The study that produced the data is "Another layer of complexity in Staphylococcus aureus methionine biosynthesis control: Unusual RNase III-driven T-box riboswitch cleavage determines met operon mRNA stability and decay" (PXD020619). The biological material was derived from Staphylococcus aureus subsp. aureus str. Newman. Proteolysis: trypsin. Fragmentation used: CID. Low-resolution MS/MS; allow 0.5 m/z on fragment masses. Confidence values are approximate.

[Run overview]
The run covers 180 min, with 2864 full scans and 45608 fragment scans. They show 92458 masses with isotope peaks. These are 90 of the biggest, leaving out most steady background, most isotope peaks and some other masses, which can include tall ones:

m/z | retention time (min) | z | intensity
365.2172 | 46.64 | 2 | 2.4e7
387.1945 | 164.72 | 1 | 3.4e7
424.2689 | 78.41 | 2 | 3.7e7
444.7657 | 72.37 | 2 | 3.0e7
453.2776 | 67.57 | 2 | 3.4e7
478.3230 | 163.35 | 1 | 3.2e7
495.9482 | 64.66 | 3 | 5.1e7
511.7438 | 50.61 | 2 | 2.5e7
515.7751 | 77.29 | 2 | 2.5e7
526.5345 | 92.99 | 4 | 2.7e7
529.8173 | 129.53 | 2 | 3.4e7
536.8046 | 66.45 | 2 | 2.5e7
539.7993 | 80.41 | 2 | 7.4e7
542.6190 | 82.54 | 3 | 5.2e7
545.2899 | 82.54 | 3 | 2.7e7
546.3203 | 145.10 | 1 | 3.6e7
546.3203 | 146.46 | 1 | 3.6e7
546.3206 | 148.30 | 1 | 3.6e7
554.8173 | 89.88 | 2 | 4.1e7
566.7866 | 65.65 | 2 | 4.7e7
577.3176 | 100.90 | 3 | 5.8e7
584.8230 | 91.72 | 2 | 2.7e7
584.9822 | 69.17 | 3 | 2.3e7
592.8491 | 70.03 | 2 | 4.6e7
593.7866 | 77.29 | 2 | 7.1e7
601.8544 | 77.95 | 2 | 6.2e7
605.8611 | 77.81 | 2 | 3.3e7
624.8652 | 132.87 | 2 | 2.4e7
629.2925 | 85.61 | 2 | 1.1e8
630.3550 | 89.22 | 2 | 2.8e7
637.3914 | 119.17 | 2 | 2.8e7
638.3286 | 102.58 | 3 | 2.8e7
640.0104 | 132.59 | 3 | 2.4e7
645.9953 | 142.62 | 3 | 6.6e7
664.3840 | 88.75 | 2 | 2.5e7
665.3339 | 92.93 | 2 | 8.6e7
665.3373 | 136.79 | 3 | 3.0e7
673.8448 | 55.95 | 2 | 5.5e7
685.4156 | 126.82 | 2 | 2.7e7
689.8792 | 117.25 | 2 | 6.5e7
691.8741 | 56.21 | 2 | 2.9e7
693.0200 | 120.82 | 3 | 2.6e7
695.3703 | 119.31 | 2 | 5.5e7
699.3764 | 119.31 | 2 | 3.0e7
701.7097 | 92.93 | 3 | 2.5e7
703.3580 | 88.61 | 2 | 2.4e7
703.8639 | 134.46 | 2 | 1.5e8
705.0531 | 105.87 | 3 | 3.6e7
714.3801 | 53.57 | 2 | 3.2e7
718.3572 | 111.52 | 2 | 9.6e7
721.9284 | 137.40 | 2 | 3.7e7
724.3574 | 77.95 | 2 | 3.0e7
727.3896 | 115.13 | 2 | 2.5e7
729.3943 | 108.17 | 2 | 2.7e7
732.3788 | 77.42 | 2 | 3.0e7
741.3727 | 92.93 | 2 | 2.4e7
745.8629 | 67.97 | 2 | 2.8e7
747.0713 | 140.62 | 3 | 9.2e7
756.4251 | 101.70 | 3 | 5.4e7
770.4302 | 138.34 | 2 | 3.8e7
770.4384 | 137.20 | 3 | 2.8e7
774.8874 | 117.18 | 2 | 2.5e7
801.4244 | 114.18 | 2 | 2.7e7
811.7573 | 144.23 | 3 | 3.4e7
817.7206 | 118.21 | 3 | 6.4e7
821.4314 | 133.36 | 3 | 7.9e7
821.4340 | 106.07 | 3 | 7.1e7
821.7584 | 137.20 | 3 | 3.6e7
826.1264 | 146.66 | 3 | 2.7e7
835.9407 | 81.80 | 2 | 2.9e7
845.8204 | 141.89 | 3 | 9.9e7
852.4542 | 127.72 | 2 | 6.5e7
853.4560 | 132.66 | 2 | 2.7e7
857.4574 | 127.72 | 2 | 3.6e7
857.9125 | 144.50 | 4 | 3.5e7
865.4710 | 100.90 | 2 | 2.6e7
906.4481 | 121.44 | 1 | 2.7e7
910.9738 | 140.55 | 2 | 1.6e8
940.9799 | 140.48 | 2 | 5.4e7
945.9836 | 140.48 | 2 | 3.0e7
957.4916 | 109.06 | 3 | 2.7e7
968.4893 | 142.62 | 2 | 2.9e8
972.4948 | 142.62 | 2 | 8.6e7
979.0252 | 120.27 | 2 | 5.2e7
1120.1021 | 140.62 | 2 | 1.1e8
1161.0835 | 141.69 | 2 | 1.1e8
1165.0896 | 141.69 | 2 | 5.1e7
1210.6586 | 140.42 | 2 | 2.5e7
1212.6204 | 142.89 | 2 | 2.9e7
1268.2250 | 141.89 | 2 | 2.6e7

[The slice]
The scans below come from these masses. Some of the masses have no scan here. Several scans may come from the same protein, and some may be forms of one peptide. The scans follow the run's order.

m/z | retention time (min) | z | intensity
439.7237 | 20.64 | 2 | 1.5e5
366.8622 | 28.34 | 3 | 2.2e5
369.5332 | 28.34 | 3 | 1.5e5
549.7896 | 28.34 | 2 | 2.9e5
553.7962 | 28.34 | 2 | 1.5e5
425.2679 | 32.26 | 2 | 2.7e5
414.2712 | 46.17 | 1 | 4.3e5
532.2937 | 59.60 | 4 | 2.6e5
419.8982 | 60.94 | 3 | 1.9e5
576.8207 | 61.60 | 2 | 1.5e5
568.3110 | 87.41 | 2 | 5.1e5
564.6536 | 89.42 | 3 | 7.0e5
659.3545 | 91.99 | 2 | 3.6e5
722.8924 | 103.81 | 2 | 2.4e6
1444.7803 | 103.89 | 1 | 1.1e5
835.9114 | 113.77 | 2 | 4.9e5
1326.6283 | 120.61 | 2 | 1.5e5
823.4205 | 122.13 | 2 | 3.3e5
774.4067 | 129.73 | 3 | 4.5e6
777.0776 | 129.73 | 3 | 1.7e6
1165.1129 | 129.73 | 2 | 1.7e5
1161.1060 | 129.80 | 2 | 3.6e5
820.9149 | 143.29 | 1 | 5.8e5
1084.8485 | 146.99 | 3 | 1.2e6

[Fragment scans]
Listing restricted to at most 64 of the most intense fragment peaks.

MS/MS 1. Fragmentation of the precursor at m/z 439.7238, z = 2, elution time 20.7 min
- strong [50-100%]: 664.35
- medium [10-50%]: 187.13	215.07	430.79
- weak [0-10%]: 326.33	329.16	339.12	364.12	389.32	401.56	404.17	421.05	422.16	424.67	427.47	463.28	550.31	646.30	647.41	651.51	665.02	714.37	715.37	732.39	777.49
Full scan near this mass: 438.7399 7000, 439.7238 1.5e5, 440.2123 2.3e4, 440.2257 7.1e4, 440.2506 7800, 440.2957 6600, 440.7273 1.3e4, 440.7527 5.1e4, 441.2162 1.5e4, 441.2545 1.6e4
Ions assigned: 187.13 a2; 215.07 b2; 329.16 b3; 430.79 precursor-18^2; 463.28 y4; 550.31 y5; 664.35 y6; 714.37 b7-18; 732.39 b7
Best match: TLNSC[Carbamidomethyl]GVK, probability 99%

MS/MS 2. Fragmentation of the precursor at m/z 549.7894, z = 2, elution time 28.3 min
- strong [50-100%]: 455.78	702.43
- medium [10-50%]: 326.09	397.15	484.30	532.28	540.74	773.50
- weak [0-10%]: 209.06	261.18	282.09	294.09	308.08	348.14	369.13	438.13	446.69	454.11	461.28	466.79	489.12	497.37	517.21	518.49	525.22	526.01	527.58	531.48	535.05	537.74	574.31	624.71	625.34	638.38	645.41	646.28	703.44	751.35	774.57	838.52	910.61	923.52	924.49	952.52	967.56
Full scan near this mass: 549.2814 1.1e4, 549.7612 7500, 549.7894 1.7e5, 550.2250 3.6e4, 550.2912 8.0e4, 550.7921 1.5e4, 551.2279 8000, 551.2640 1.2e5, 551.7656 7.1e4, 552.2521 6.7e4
Ions assigned: 261.18 y3; 308.08 b3-18; 326.09 b3; 348.14 y4; 369.13 a4; 397.15 b4; 454.11 b5; 455.78 y10^2; 461.28 y5; 484.30 y11^2; 525.22 b6; 540.74 precursor-18^2; 574.31 y6; 638.38 b7; 645.41 y7; 646.28 y7+i; 702.43 y8; 703.44 y8+i; 751.35 b8; 773.50 y9; 774.57 y9+i; 838.52 b9; 952.52 b11
Best match: MGHAGAIISGGK, probability 99%

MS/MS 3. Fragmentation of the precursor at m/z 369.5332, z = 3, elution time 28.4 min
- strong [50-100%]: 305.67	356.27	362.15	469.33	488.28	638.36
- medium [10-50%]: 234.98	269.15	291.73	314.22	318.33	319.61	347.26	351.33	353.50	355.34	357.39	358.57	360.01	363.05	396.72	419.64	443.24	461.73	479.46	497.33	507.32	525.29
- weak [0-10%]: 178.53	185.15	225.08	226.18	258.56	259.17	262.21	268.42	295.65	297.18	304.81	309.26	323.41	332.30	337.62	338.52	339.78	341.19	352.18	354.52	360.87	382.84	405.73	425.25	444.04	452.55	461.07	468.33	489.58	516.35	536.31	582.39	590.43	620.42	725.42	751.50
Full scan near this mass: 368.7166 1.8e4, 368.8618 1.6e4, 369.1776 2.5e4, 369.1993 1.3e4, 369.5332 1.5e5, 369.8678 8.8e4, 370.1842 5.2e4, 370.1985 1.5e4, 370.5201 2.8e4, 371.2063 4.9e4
Against scan 2, the neutral mass is about 8.01 Da heavier. The peaks in common include scan 2's b6, b7 and b8. Shifted by that mass, divided by the ion's charge: scan 2's y3 to 269.15, y4 to 356.27, y5 to 469.33, y6 to 582.39, y11^2 to 488.28.
Ions assigned: 269.15 y3; 291.73 y6^2; 319.61 b7^2; 356.27 y4; 357.39 y4+i; 419.64 b9^2; 469.33 y5; 479.46 y11-18^2; 488.28 y11^2; 525.29 b6; 582.39 y6; 638.36 b7; 751.50 b8
Best match: MGHAGAIISGGK[Label:13C(6)15N(2)], probability 99%

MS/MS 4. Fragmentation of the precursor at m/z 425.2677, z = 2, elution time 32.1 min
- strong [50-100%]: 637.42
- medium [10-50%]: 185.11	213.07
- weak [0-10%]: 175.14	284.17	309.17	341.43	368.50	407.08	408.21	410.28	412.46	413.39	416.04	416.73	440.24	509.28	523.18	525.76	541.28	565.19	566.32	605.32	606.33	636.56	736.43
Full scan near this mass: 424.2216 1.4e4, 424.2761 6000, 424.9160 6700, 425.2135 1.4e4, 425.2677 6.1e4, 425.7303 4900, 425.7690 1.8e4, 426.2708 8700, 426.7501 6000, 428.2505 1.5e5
Ions assigned: 185.11 a2; 213.07 b2; 284.17 b3; 309.17 y3; 410.28 y4; 440.24 b5; 509.28 y5; 541.28 b6; 566.32 y6; 637.42 y7; 736.43 y8
Best match: IVAGVTPGK[Label:13C(6)15N(2)], probability 99%

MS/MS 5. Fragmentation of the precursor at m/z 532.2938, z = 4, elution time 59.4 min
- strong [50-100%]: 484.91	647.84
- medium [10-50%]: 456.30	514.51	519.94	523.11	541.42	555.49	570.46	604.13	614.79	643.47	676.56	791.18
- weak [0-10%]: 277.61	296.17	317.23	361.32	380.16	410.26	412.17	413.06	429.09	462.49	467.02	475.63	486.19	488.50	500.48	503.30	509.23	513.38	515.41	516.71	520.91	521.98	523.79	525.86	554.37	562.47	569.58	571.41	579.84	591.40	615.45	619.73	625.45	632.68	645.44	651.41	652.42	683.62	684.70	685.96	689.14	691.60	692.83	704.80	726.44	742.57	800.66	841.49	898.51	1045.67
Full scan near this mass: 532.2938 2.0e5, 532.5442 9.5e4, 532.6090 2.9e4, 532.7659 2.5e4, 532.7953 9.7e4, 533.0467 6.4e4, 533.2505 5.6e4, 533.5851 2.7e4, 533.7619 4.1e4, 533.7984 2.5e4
Ions assigned: 317.23 b3; 456.30 y9^2; 484.91 y10^2; 514.51 b10-18^2; 541.42 y11^2; 554.37 y5; 570.46 y17^3; 604.13 y18^3; 614.79 y12^2; 643.47 b6 or y13^2; 647.84 y19^3; 685.96 y20^3; 692.83 y14^2 or b14-17^2; 726.44 y7; 742.57 b7 or y15^2; 791.18 y16^2; 841.49 b8; 898.51 b9; 1045.67 b10
Best match: ANMTKPVVGFIGGQTAPPGKR, probability 99%

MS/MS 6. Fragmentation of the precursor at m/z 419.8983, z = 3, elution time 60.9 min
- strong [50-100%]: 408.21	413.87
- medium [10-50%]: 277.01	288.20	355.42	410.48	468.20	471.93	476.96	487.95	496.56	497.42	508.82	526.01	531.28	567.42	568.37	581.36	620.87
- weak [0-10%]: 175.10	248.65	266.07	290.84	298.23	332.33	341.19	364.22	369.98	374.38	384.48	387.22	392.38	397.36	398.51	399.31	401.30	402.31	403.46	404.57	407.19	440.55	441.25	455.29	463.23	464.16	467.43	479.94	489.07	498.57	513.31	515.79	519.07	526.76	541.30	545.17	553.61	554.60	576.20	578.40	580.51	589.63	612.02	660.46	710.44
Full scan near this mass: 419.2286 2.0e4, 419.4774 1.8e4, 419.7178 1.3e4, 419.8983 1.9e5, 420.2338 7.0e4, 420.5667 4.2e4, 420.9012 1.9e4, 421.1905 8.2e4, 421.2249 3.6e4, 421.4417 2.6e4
Ions assigned: 175.10 y1; 288.20 y2; 355.42 b6-18^2; 387.22 y6^2; 413.87 precursor-18^3; 468.20 b4-17; 476.96 b8-18^2; 508.82 y8^2; 513.31 y4-18; 531.28 y4; 660.46 y5
Best match: QLKDIENEIR, probability 99%

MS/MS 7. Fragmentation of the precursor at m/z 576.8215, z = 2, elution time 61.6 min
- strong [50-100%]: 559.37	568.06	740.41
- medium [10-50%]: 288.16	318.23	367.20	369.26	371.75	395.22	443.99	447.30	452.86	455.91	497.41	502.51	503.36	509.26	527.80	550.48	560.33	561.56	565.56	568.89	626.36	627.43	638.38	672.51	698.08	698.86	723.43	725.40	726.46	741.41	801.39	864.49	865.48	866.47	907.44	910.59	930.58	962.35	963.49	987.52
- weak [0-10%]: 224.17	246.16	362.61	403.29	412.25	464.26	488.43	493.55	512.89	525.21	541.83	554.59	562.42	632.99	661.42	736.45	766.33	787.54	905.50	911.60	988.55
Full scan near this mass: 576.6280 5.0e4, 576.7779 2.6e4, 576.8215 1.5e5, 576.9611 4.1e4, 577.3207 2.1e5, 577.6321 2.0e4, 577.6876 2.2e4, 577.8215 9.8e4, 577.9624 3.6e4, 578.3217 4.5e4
Ions assigned: 369.26 y3; 395.22 b4-18; 455.91 y8^2; 497.41 y4; 509.26 b5-18; 568.06 precursor-18^2; 626.36 y5; 627.43 y5+i; 638.38 b6-18; 723.43 y6-17; 740.41 y6; 741.41 y6+i; 766.33 b7-18; 910.59 y8; 911.60 y8+i
Best match: ELGLNEQTIK[Label:13C(6)15N(2)], probability 99%

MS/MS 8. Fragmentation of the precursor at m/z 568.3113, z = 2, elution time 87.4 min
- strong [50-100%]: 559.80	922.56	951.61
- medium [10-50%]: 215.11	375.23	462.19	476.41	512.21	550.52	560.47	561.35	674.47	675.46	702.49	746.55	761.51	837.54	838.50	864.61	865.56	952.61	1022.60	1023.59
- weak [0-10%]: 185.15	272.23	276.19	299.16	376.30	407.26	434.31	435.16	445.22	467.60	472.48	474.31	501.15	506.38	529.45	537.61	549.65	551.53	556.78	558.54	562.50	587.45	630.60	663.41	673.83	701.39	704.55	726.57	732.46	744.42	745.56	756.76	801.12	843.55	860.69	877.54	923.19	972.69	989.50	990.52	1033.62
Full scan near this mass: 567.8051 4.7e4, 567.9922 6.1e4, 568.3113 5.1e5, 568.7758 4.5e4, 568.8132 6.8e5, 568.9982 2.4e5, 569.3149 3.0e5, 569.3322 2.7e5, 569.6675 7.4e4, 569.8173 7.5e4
Ions assigned: 185.15 b2; 276.19 y2; 299.16 b3; 375.23 y3; 376.30 y3+i; 434.31 a4; 445.22 b4-17; 462.19 b4; 476.41 y7^2; 559.80 precursor-18^2; 561.35 y4; 562.50 y4+i; 674.47 y5; 675.46 y5+i; 744.42 b6-17; 745.56 b6-17+i; 761.51 b6; 837.54 y6; 838.50 y6+i; 843.55 b7-17; 951.61 y7; 952.61 y7+i; 989.50 b8; 1022.60 y8
Best match: LANYLWVEK, probability 99%

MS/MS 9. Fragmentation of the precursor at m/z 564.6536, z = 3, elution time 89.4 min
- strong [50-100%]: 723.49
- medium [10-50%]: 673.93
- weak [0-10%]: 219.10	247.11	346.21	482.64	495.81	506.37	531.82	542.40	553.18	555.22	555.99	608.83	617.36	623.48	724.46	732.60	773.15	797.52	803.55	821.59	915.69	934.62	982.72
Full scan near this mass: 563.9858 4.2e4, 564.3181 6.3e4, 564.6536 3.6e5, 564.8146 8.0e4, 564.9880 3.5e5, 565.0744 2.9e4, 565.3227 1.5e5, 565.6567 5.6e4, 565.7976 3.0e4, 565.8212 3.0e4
Ions assigned: 219.10 a2; 247.11 b2; 482.64 y12^3; 553.18 y9^2; 617.36 y10^2; 673.93 y11^2; 723.49 y12^2; 773.15 y13^2
Best match: FVVIQDQALR[Label:13C(6)15N(4)]DELK[Label:13C(6)15N(2)], probability 90%

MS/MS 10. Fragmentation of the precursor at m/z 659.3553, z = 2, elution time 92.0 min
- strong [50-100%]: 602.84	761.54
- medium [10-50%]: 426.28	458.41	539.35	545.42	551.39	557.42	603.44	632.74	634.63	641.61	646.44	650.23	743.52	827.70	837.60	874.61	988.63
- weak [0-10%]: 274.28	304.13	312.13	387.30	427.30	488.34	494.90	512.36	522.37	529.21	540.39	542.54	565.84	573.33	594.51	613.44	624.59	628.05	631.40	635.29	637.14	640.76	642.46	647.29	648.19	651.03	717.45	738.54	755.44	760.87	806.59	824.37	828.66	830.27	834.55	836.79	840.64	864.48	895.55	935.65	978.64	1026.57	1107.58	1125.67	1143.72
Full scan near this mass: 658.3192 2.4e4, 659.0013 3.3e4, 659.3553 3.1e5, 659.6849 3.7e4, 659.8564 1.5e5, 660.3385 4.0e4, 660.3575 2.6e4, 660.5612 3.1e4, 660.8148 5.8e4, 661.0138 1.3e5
Ions assigned: 274.28 y2; 387.30 y3; 426.28 b4-18; 458.41 y4; 494.90 y9^2; 539.35 b5-18; 545.42 y5; 551.39 y10^2; 557.42 b5; 646.44 y6; 647.29 y6+i; 650.23 precursor-18^2; 743.52 y7-18; 755.44 b7-18; 761.54 y7; 874.61 y8; 988.63 y9; 1026.57 b10-18; 1125.67 b11-18; 1143.72 b11
Best match: ESLNLDTSALVR, probability 99%

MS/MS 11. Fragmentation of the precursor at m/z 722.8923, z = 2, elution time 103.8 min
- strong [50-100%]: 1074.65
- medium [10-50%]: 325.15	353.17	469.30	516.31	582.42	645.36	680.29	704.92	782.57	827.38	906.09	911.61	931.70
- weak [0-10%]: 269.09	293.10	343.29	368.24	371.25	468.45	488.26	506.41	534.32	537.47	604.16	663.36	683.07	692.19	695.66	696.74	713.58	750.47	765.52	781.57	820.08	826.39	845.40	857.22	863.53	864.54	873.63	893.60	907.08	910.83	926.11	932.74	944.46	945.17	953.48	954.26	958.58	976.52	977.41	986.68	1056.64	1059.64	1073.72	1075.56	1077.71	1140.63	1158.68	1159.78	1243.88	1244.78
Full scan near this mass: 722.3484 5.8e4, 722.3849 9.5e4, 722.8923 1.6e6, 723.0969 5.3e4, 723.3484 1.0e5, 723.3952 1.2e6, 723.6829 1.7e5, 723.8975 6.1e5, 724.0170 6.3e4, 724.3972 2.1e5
Ions assigned: 269.09 y2; 343.29 a4; 353.17 b4-18; 368.24 y3; 371.25 b4; 469.30 y4; 516.31 b5-18; 534.32 b5; 582.42 y5; 645.36 b6-18; 663.36 b6; 750.47 b7; 765.52 y7-17; 782.57 y7; 845.40 b8-18; 863.53 b8; 864.54 b8+i; 893.60 y8-18; 911.61 y8; 958.58 b9-18; 976.52 b9; 977.41 b9+i; 1056.64 y9-18; 1059.64 b10-18; 1074.65 y9; 1075.56 y9+i; 1077.71 b10; 1158.68 b11-18; 1159.78 b11-18+i; 1244.78 y11
Best match: EAGIYESLLTVNK[Label:13C(6)15N(2)], probability 99%

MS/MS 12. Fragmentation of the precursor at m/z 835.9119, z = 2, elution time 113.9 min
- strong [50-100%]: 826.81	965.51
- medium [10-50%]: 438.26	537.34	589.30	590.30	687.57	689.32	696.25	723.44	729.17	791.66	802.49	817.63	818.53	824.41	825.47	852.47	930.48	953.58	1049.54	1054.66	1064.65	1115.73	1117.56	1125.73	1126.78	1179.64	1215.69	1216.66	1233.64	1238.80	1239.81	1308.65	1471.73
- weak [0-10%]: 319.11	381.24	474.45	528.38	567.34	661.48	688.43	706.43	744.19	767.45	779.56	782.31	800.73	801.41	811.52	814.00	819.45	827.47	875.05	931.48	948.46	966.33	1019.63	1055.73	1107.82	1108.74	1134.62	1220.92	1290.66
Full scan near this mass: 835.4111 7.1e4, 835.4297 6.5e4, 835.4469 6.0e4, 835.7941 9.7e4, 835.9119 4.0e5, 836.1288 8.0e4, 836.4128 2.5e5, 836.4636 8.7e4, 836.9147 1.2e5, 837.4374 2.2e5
Ions assigned: 381.24 y3; 438.26 y4; 537.34 y5; 589.30 b5-18; 590.30 b5-17 or y10^2; 689.32 b6-17; 723.44 y6; 801.41 b7-18; 819.45 b7; 826.81 precursor-18^2; 852.47 y7; 930.48 b8-18; 965.51 y8; 966.33 y8+i; 1064.65 y9; 1117.56 b9-17; 1134.62 b9; 1179.64 y10; 1215.69 b10-18; 1216.66 b10-18+i; 1233.64 b10; 1290.66 b11; 1308.65 y11; 1471.73 y12
Best match: QAYEDVIEWVGPK[Label:13C(6)15N(2)]E, probability 99%

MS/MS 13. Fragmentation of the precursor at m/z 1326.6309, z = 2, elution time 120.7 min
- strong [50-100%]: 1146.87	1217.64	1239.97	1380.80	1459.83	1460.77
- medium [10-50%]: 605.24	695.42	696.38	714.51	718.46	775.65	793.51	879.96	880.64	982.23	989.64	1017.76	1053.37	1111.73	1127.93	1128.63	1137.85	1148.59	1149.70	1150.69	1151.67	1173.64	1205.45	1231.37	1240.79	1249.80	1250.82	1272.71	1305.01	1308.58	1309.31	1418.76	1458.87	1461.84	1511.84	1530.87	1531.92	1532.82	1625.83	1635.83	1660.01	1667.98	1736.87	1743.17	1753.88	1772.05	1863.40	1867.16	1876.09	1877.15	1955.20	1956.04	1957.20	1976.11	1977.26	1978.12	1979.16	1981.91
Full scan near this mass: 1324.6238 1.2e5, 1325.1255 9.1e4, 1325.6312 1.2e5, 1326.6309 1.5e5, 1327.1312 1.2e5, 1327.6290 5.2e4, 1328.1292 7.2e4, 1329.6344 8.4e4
Ions assigned: 605.24 y5; 718.46 y6; 775.65 y7; 1017.76 y9; 1128.63 y10-18; 1146.87 y10; 1148.59 y20^2; 1217.64 y11; 1272.71 b11; 1380.80 y12; 1418.76 b12-17; 1511.84 y13; 1625.83 y14; 1635.83 b14; 1736.87 y15-17; 1753.88 y15; 1867.16 y16; 1981.91 y17
Best match: LNEINSDIQNMYAENQGLLETDK, probability 70%; or INEINSDIQNMYAENQGLLETDK, probability 30%

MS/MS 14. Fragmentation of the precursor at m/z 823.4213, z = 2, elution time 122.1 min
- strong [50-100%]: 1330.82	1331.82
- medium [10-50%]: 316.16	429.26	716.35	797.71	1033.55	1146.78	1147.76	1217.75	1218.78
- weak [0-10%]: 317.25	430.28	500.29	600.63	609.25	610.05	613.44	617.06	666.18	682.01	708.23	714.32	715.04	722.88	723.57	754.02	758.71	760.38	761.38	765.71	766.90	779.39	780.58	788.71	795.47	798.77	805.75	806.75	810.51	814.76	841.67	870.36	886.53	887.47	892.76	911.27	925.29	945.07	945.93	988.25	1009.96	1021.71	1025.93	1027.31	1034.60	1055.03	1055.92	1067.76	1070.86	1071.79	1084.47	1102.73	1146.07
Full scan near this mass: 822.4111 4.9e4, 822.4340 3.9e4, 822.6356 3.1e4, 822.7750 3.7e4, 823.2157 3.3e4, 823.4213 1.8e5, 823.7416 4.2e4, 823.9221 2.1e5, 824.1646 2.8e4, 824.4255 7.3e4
Ions assigned: 316.16 y3 or a3; 429.26 y4; 430.28 y4+i; 500.29 y5; 613.44 y6; 760.38 y7; 761.38 y7+i; 886.53 b8; 887.47 b8+i; 1033.55 b9; 1034.60 b9+i; 1146.78 b10; 1147.76 b10+i; 1217.75 b11; 1218.78 b11+i; 1330.82 b12; 1331.82 b12+i
Best match: LDDVDKEAFLALPEA, probability 99%

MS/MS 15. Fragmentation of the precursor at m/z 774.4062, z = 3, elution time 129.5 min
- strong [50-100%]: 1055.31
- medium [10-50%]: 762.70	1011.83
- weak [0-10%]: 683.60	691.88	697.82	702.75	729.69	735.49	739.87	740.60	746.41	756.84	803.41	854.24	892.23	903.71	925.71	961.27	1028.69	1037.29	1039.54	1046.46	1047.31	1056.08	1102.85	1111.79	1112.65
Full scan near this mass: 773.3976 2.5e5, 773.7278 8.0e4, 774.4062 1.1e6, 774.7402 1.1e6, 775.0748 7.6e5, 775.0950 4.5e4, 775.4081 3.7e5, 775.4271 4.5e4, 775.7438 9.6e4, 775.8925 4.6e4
Ions assigned: 854.24 y14^2; 903.71 y15^2; 961.27 y16^2; 1011.83 y17^2; 1039.54 y8; 1055.31 y18^2; 1111.79 y19^2
Best match: VLSTDVTNSHDINELYLFLK, probability 99%

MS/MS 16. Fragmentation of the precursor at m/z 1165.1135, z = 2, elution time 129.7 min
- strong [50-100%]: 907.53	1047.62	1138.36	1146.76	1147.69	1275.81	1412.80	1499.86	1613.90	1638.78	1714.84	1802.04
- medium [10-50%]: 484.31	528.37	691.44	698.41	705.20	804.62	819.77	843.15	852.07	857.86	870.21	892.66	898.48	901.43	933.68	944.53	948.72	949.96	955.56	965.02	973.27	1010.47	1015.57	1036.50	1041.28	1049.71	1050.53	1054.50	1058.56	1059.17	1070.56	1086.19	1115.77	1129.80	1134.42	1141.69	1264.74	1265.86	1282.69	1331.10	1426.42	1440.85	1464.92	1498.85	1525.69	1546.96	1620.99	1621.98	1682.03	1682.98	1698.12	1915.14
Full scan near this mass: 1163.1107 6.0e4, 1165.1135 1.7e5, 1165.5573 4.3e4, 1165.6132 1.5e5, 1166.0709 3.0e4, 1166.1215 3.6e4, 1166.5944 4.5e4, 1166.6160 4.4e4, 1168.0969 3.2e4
Against scan 15, this peptide measures about 8.02 Da heavier. Shifted by that mass, divided by the ion's charge: scan 15's y8 to 1047.62, y14^2 to 857.86, y15^2 to 907.53, y16^2 to 965.02, y17^2 to 1015.57.
Ions assigned: 528.37 y4; 691.44 y5; 698.41 b7-18; 804.62 y6; 857.86 y14^2; 901.43 b16^2; 907.53 y15^2; 933.68 y7; 965.02 y16^2; 1015.57 y17^2; 1036.50 b10-18; 1047.62 y8; 1054.50 b10; 1059.17 y18^2; 1115.77 y19^2; 1264.74 b12-18; 1265.86 b12-18+i; 1275.81 y10; 1282.69 b12; 1412.80 y11; 1499.86 y12; 1525.69 b14; 1613.90 y13; 1638.78 b15; 1714.84 y14; 1802.04 b16; 1915.14 b17
Best match: VLSTDVTNSHDINELYLFLK[Label:13C(6)15N(2)], probability 99%

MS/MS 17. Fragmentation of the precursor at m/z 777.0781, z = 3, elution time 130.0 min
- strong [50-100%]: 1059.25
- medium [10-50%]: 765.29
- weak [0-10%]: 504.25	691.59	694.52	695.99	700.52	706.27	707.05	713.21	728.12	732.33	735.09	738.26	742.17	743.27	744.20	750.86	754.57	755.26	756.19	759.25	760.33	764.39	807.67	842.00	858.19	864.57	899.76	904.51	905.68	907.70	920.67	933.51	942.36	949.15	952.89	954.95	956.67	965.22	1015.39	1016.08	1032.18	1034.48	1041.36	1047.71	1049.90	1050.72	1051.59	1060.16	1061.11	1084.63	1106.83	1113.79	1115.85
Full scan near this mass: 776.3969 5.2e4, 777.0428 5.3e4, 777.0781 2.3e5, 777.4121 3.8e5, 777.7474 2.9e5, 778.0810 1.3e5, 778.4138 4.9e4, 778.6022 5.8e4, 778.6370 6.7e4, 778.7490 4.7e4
The same neutral mass as scan 16, at another charge and at about the same time. The peaks in common include that scan's y5, y14^2, y15^2, y16^2, y17^2, y18^2 and y19^2.
Ions assigned: 691.59 y5; 807.67 y13^2; 858.19 y14^2; 907.70 y15^2; 965.22 y16^2; 1015.39 y17^2; 1059.25 y18^2; 1115.85 y19^2
Best match: VLSTDVTNSHDINELYLFLK[Label:13C(6)15N(2)], probability 99%

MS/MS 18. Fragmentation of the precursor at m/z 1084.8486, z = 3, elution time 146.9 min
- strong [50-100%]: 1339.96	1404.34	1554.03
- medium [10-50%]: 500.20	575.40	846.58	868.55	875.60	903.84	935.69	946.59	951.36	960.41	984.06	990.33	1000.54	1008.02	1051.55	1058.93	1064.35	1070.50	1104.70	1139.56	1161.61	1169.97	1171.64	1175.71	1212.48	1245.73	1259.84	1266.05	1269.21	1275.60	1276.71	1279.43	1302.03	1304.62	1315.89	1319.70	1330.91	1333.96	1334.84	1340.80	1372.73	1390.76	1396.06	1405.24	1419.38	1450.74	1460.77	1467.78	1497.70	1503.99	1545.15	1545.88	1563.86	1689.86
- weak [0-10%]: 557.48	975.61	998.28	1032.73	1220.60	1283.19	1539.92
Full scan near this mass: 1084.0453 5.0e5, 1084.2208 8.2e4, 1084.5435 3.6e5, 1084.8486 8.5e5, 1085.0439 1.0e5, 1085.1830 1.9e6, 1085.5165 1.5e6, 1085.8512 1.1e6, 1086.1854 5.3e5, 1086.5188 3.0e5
Ions assigned: 575.40 y4; 846.58 y7; 875.60 b16^2; 960.41 b18^2; 975.61 y8; 1104.70 y9; 1139.56 b22^2; 1175.71 y10; 1220.60 b11; 1259.84 b24-18^2; 1276.71 y11; 1319.70 b12; 1330.91 b26-18^2; 1339.96 b26^2; 1372.73 y13-18; 1390.76 y13; 1404.34 b27^2; 1450.74 b13; 1460.77 y27^2; 1554.03 b29^2; 1563.86 b14; 1689.86 y16
Best match: AFNEDDETKAVVMIGEIGGTAEEEAAEWIK, probability 99%

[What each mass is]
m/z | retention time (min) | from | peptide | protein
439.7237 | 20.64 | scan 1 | TLNSC[Carbamidomethyl]GVK | sucD
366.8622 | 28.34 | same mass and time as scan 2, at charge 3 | MGHAGAIISGGK | sucD
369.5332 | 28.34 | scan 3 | MGHAGAIISGGK[Label:13C(6)15N(2)] | sucD
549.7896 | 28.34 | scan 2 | MGHAGAIISGGK | sucD
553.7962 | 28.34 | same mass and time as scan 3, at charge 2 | MGHAGAIISGGK[Label:13C(6)15N(2)] | sucD
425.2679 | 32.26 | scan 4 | IVAGVTPGK[Label:13C(6)15N(2)] | sucD
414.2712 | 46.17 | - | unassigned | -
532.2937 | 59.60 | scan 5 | ANMTKPVVGFIGGQTAPPGKR | sucD
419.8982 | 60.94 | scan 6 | QLKDIENEIR | Uncharacterized protein (A0A0H3KI87)
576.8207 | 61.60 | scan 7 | ELGLNEQTIK[Label:13C(6)15N(2)] | murT
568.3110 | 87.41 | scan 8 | LANYLWVEK | SAV0324
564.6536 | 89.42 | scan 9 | FVVIQDQALR[Label:13C(6)15N(4)]DELK[Label:13C(6)15N(2)] | SAV2523
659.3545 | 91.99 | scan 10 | ESLNLDTSALVR | Uncharacterized protein (A0A0H3KI87)
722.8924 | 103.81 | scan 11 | EAGIYESLLTVNK[Label:13C(6)15N(2)] | sucD
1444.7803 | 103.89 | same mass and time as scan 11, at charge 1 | EAGIYESLLTVNK[Label:13C(6)15N(2)] | sucD
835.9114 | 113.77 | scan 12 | QAYEDVIEWVGPK[Label:13C(6)15N(2)]E | SAV2523
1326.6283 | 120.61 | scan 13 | LNEINSDIQNMYAENQGLLETDK (I or L uncertain) | Uncharacterized protein (A0A0H3KIY0)
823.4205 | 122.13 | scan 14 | LDDVDKEAFLALPEA | SAV0324
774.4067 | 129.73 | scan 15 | VLSTDVTNSHDINELYLFLK | Uncharacterized protein (A0A0H3KIY0)
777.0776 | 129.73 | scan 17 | VLSTDVTNSHDINELYLFLK[Label:13C(6)15N(2)] | Uncharacterized protein (A0A0H3KIY0)
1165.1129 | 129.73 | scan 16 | VLSTDVTNSHDINELYLFLK[Label:13C(6)15N(2)] | Uncharacterized protein (A0A0H3KIY0)
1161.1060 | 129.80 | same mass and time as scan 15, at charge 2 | VLSTDVTNSHDINELYLFLK | Uncharacterized protein (A0A0H3KIY0)
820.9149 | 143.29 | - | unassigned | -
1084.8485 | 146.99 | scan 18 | AFNEDDETKAVVMIGEIGGTAEEEAAEWIK | sucD

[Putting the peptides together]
- Scans 1, 2, 3, 4, 5, 11 and 18: 6 peptides of Succinate--CoA ligase [ADP-forming] subunit alpha (sucD, P66866). These scans cover residues 35-43, 194-256, 265-272 and 290-302 of its 302 residues.
- Scans 6 and 10: 2 peptides of Uncharacterized protein (NWMN_2160, A0A0H3KI87). These scans cover residues 25-46 of its 54 residues.
- Scans 8 and 14: 2 peptides of Glycine cleavage system H-like protein (SAV0324, A0A0H3JT43). These scans cover residues 4-12 and 96-110 of its 110 residues.
- Scans 9 and 12: 2 peptides of Putative NAD(P)H nitroreductase SAV2523 (SAV2523, Q99RB2). These scans cover residues 53-66 and 210-223 of its 223 residues.
- Scans 13, 15, 16 and 17: 2 peptides of Uncharacterized protein (NWMN_2444, A0A0H3KIY0). These scans cover residues 31-53 and 59-78 of its 85 residues.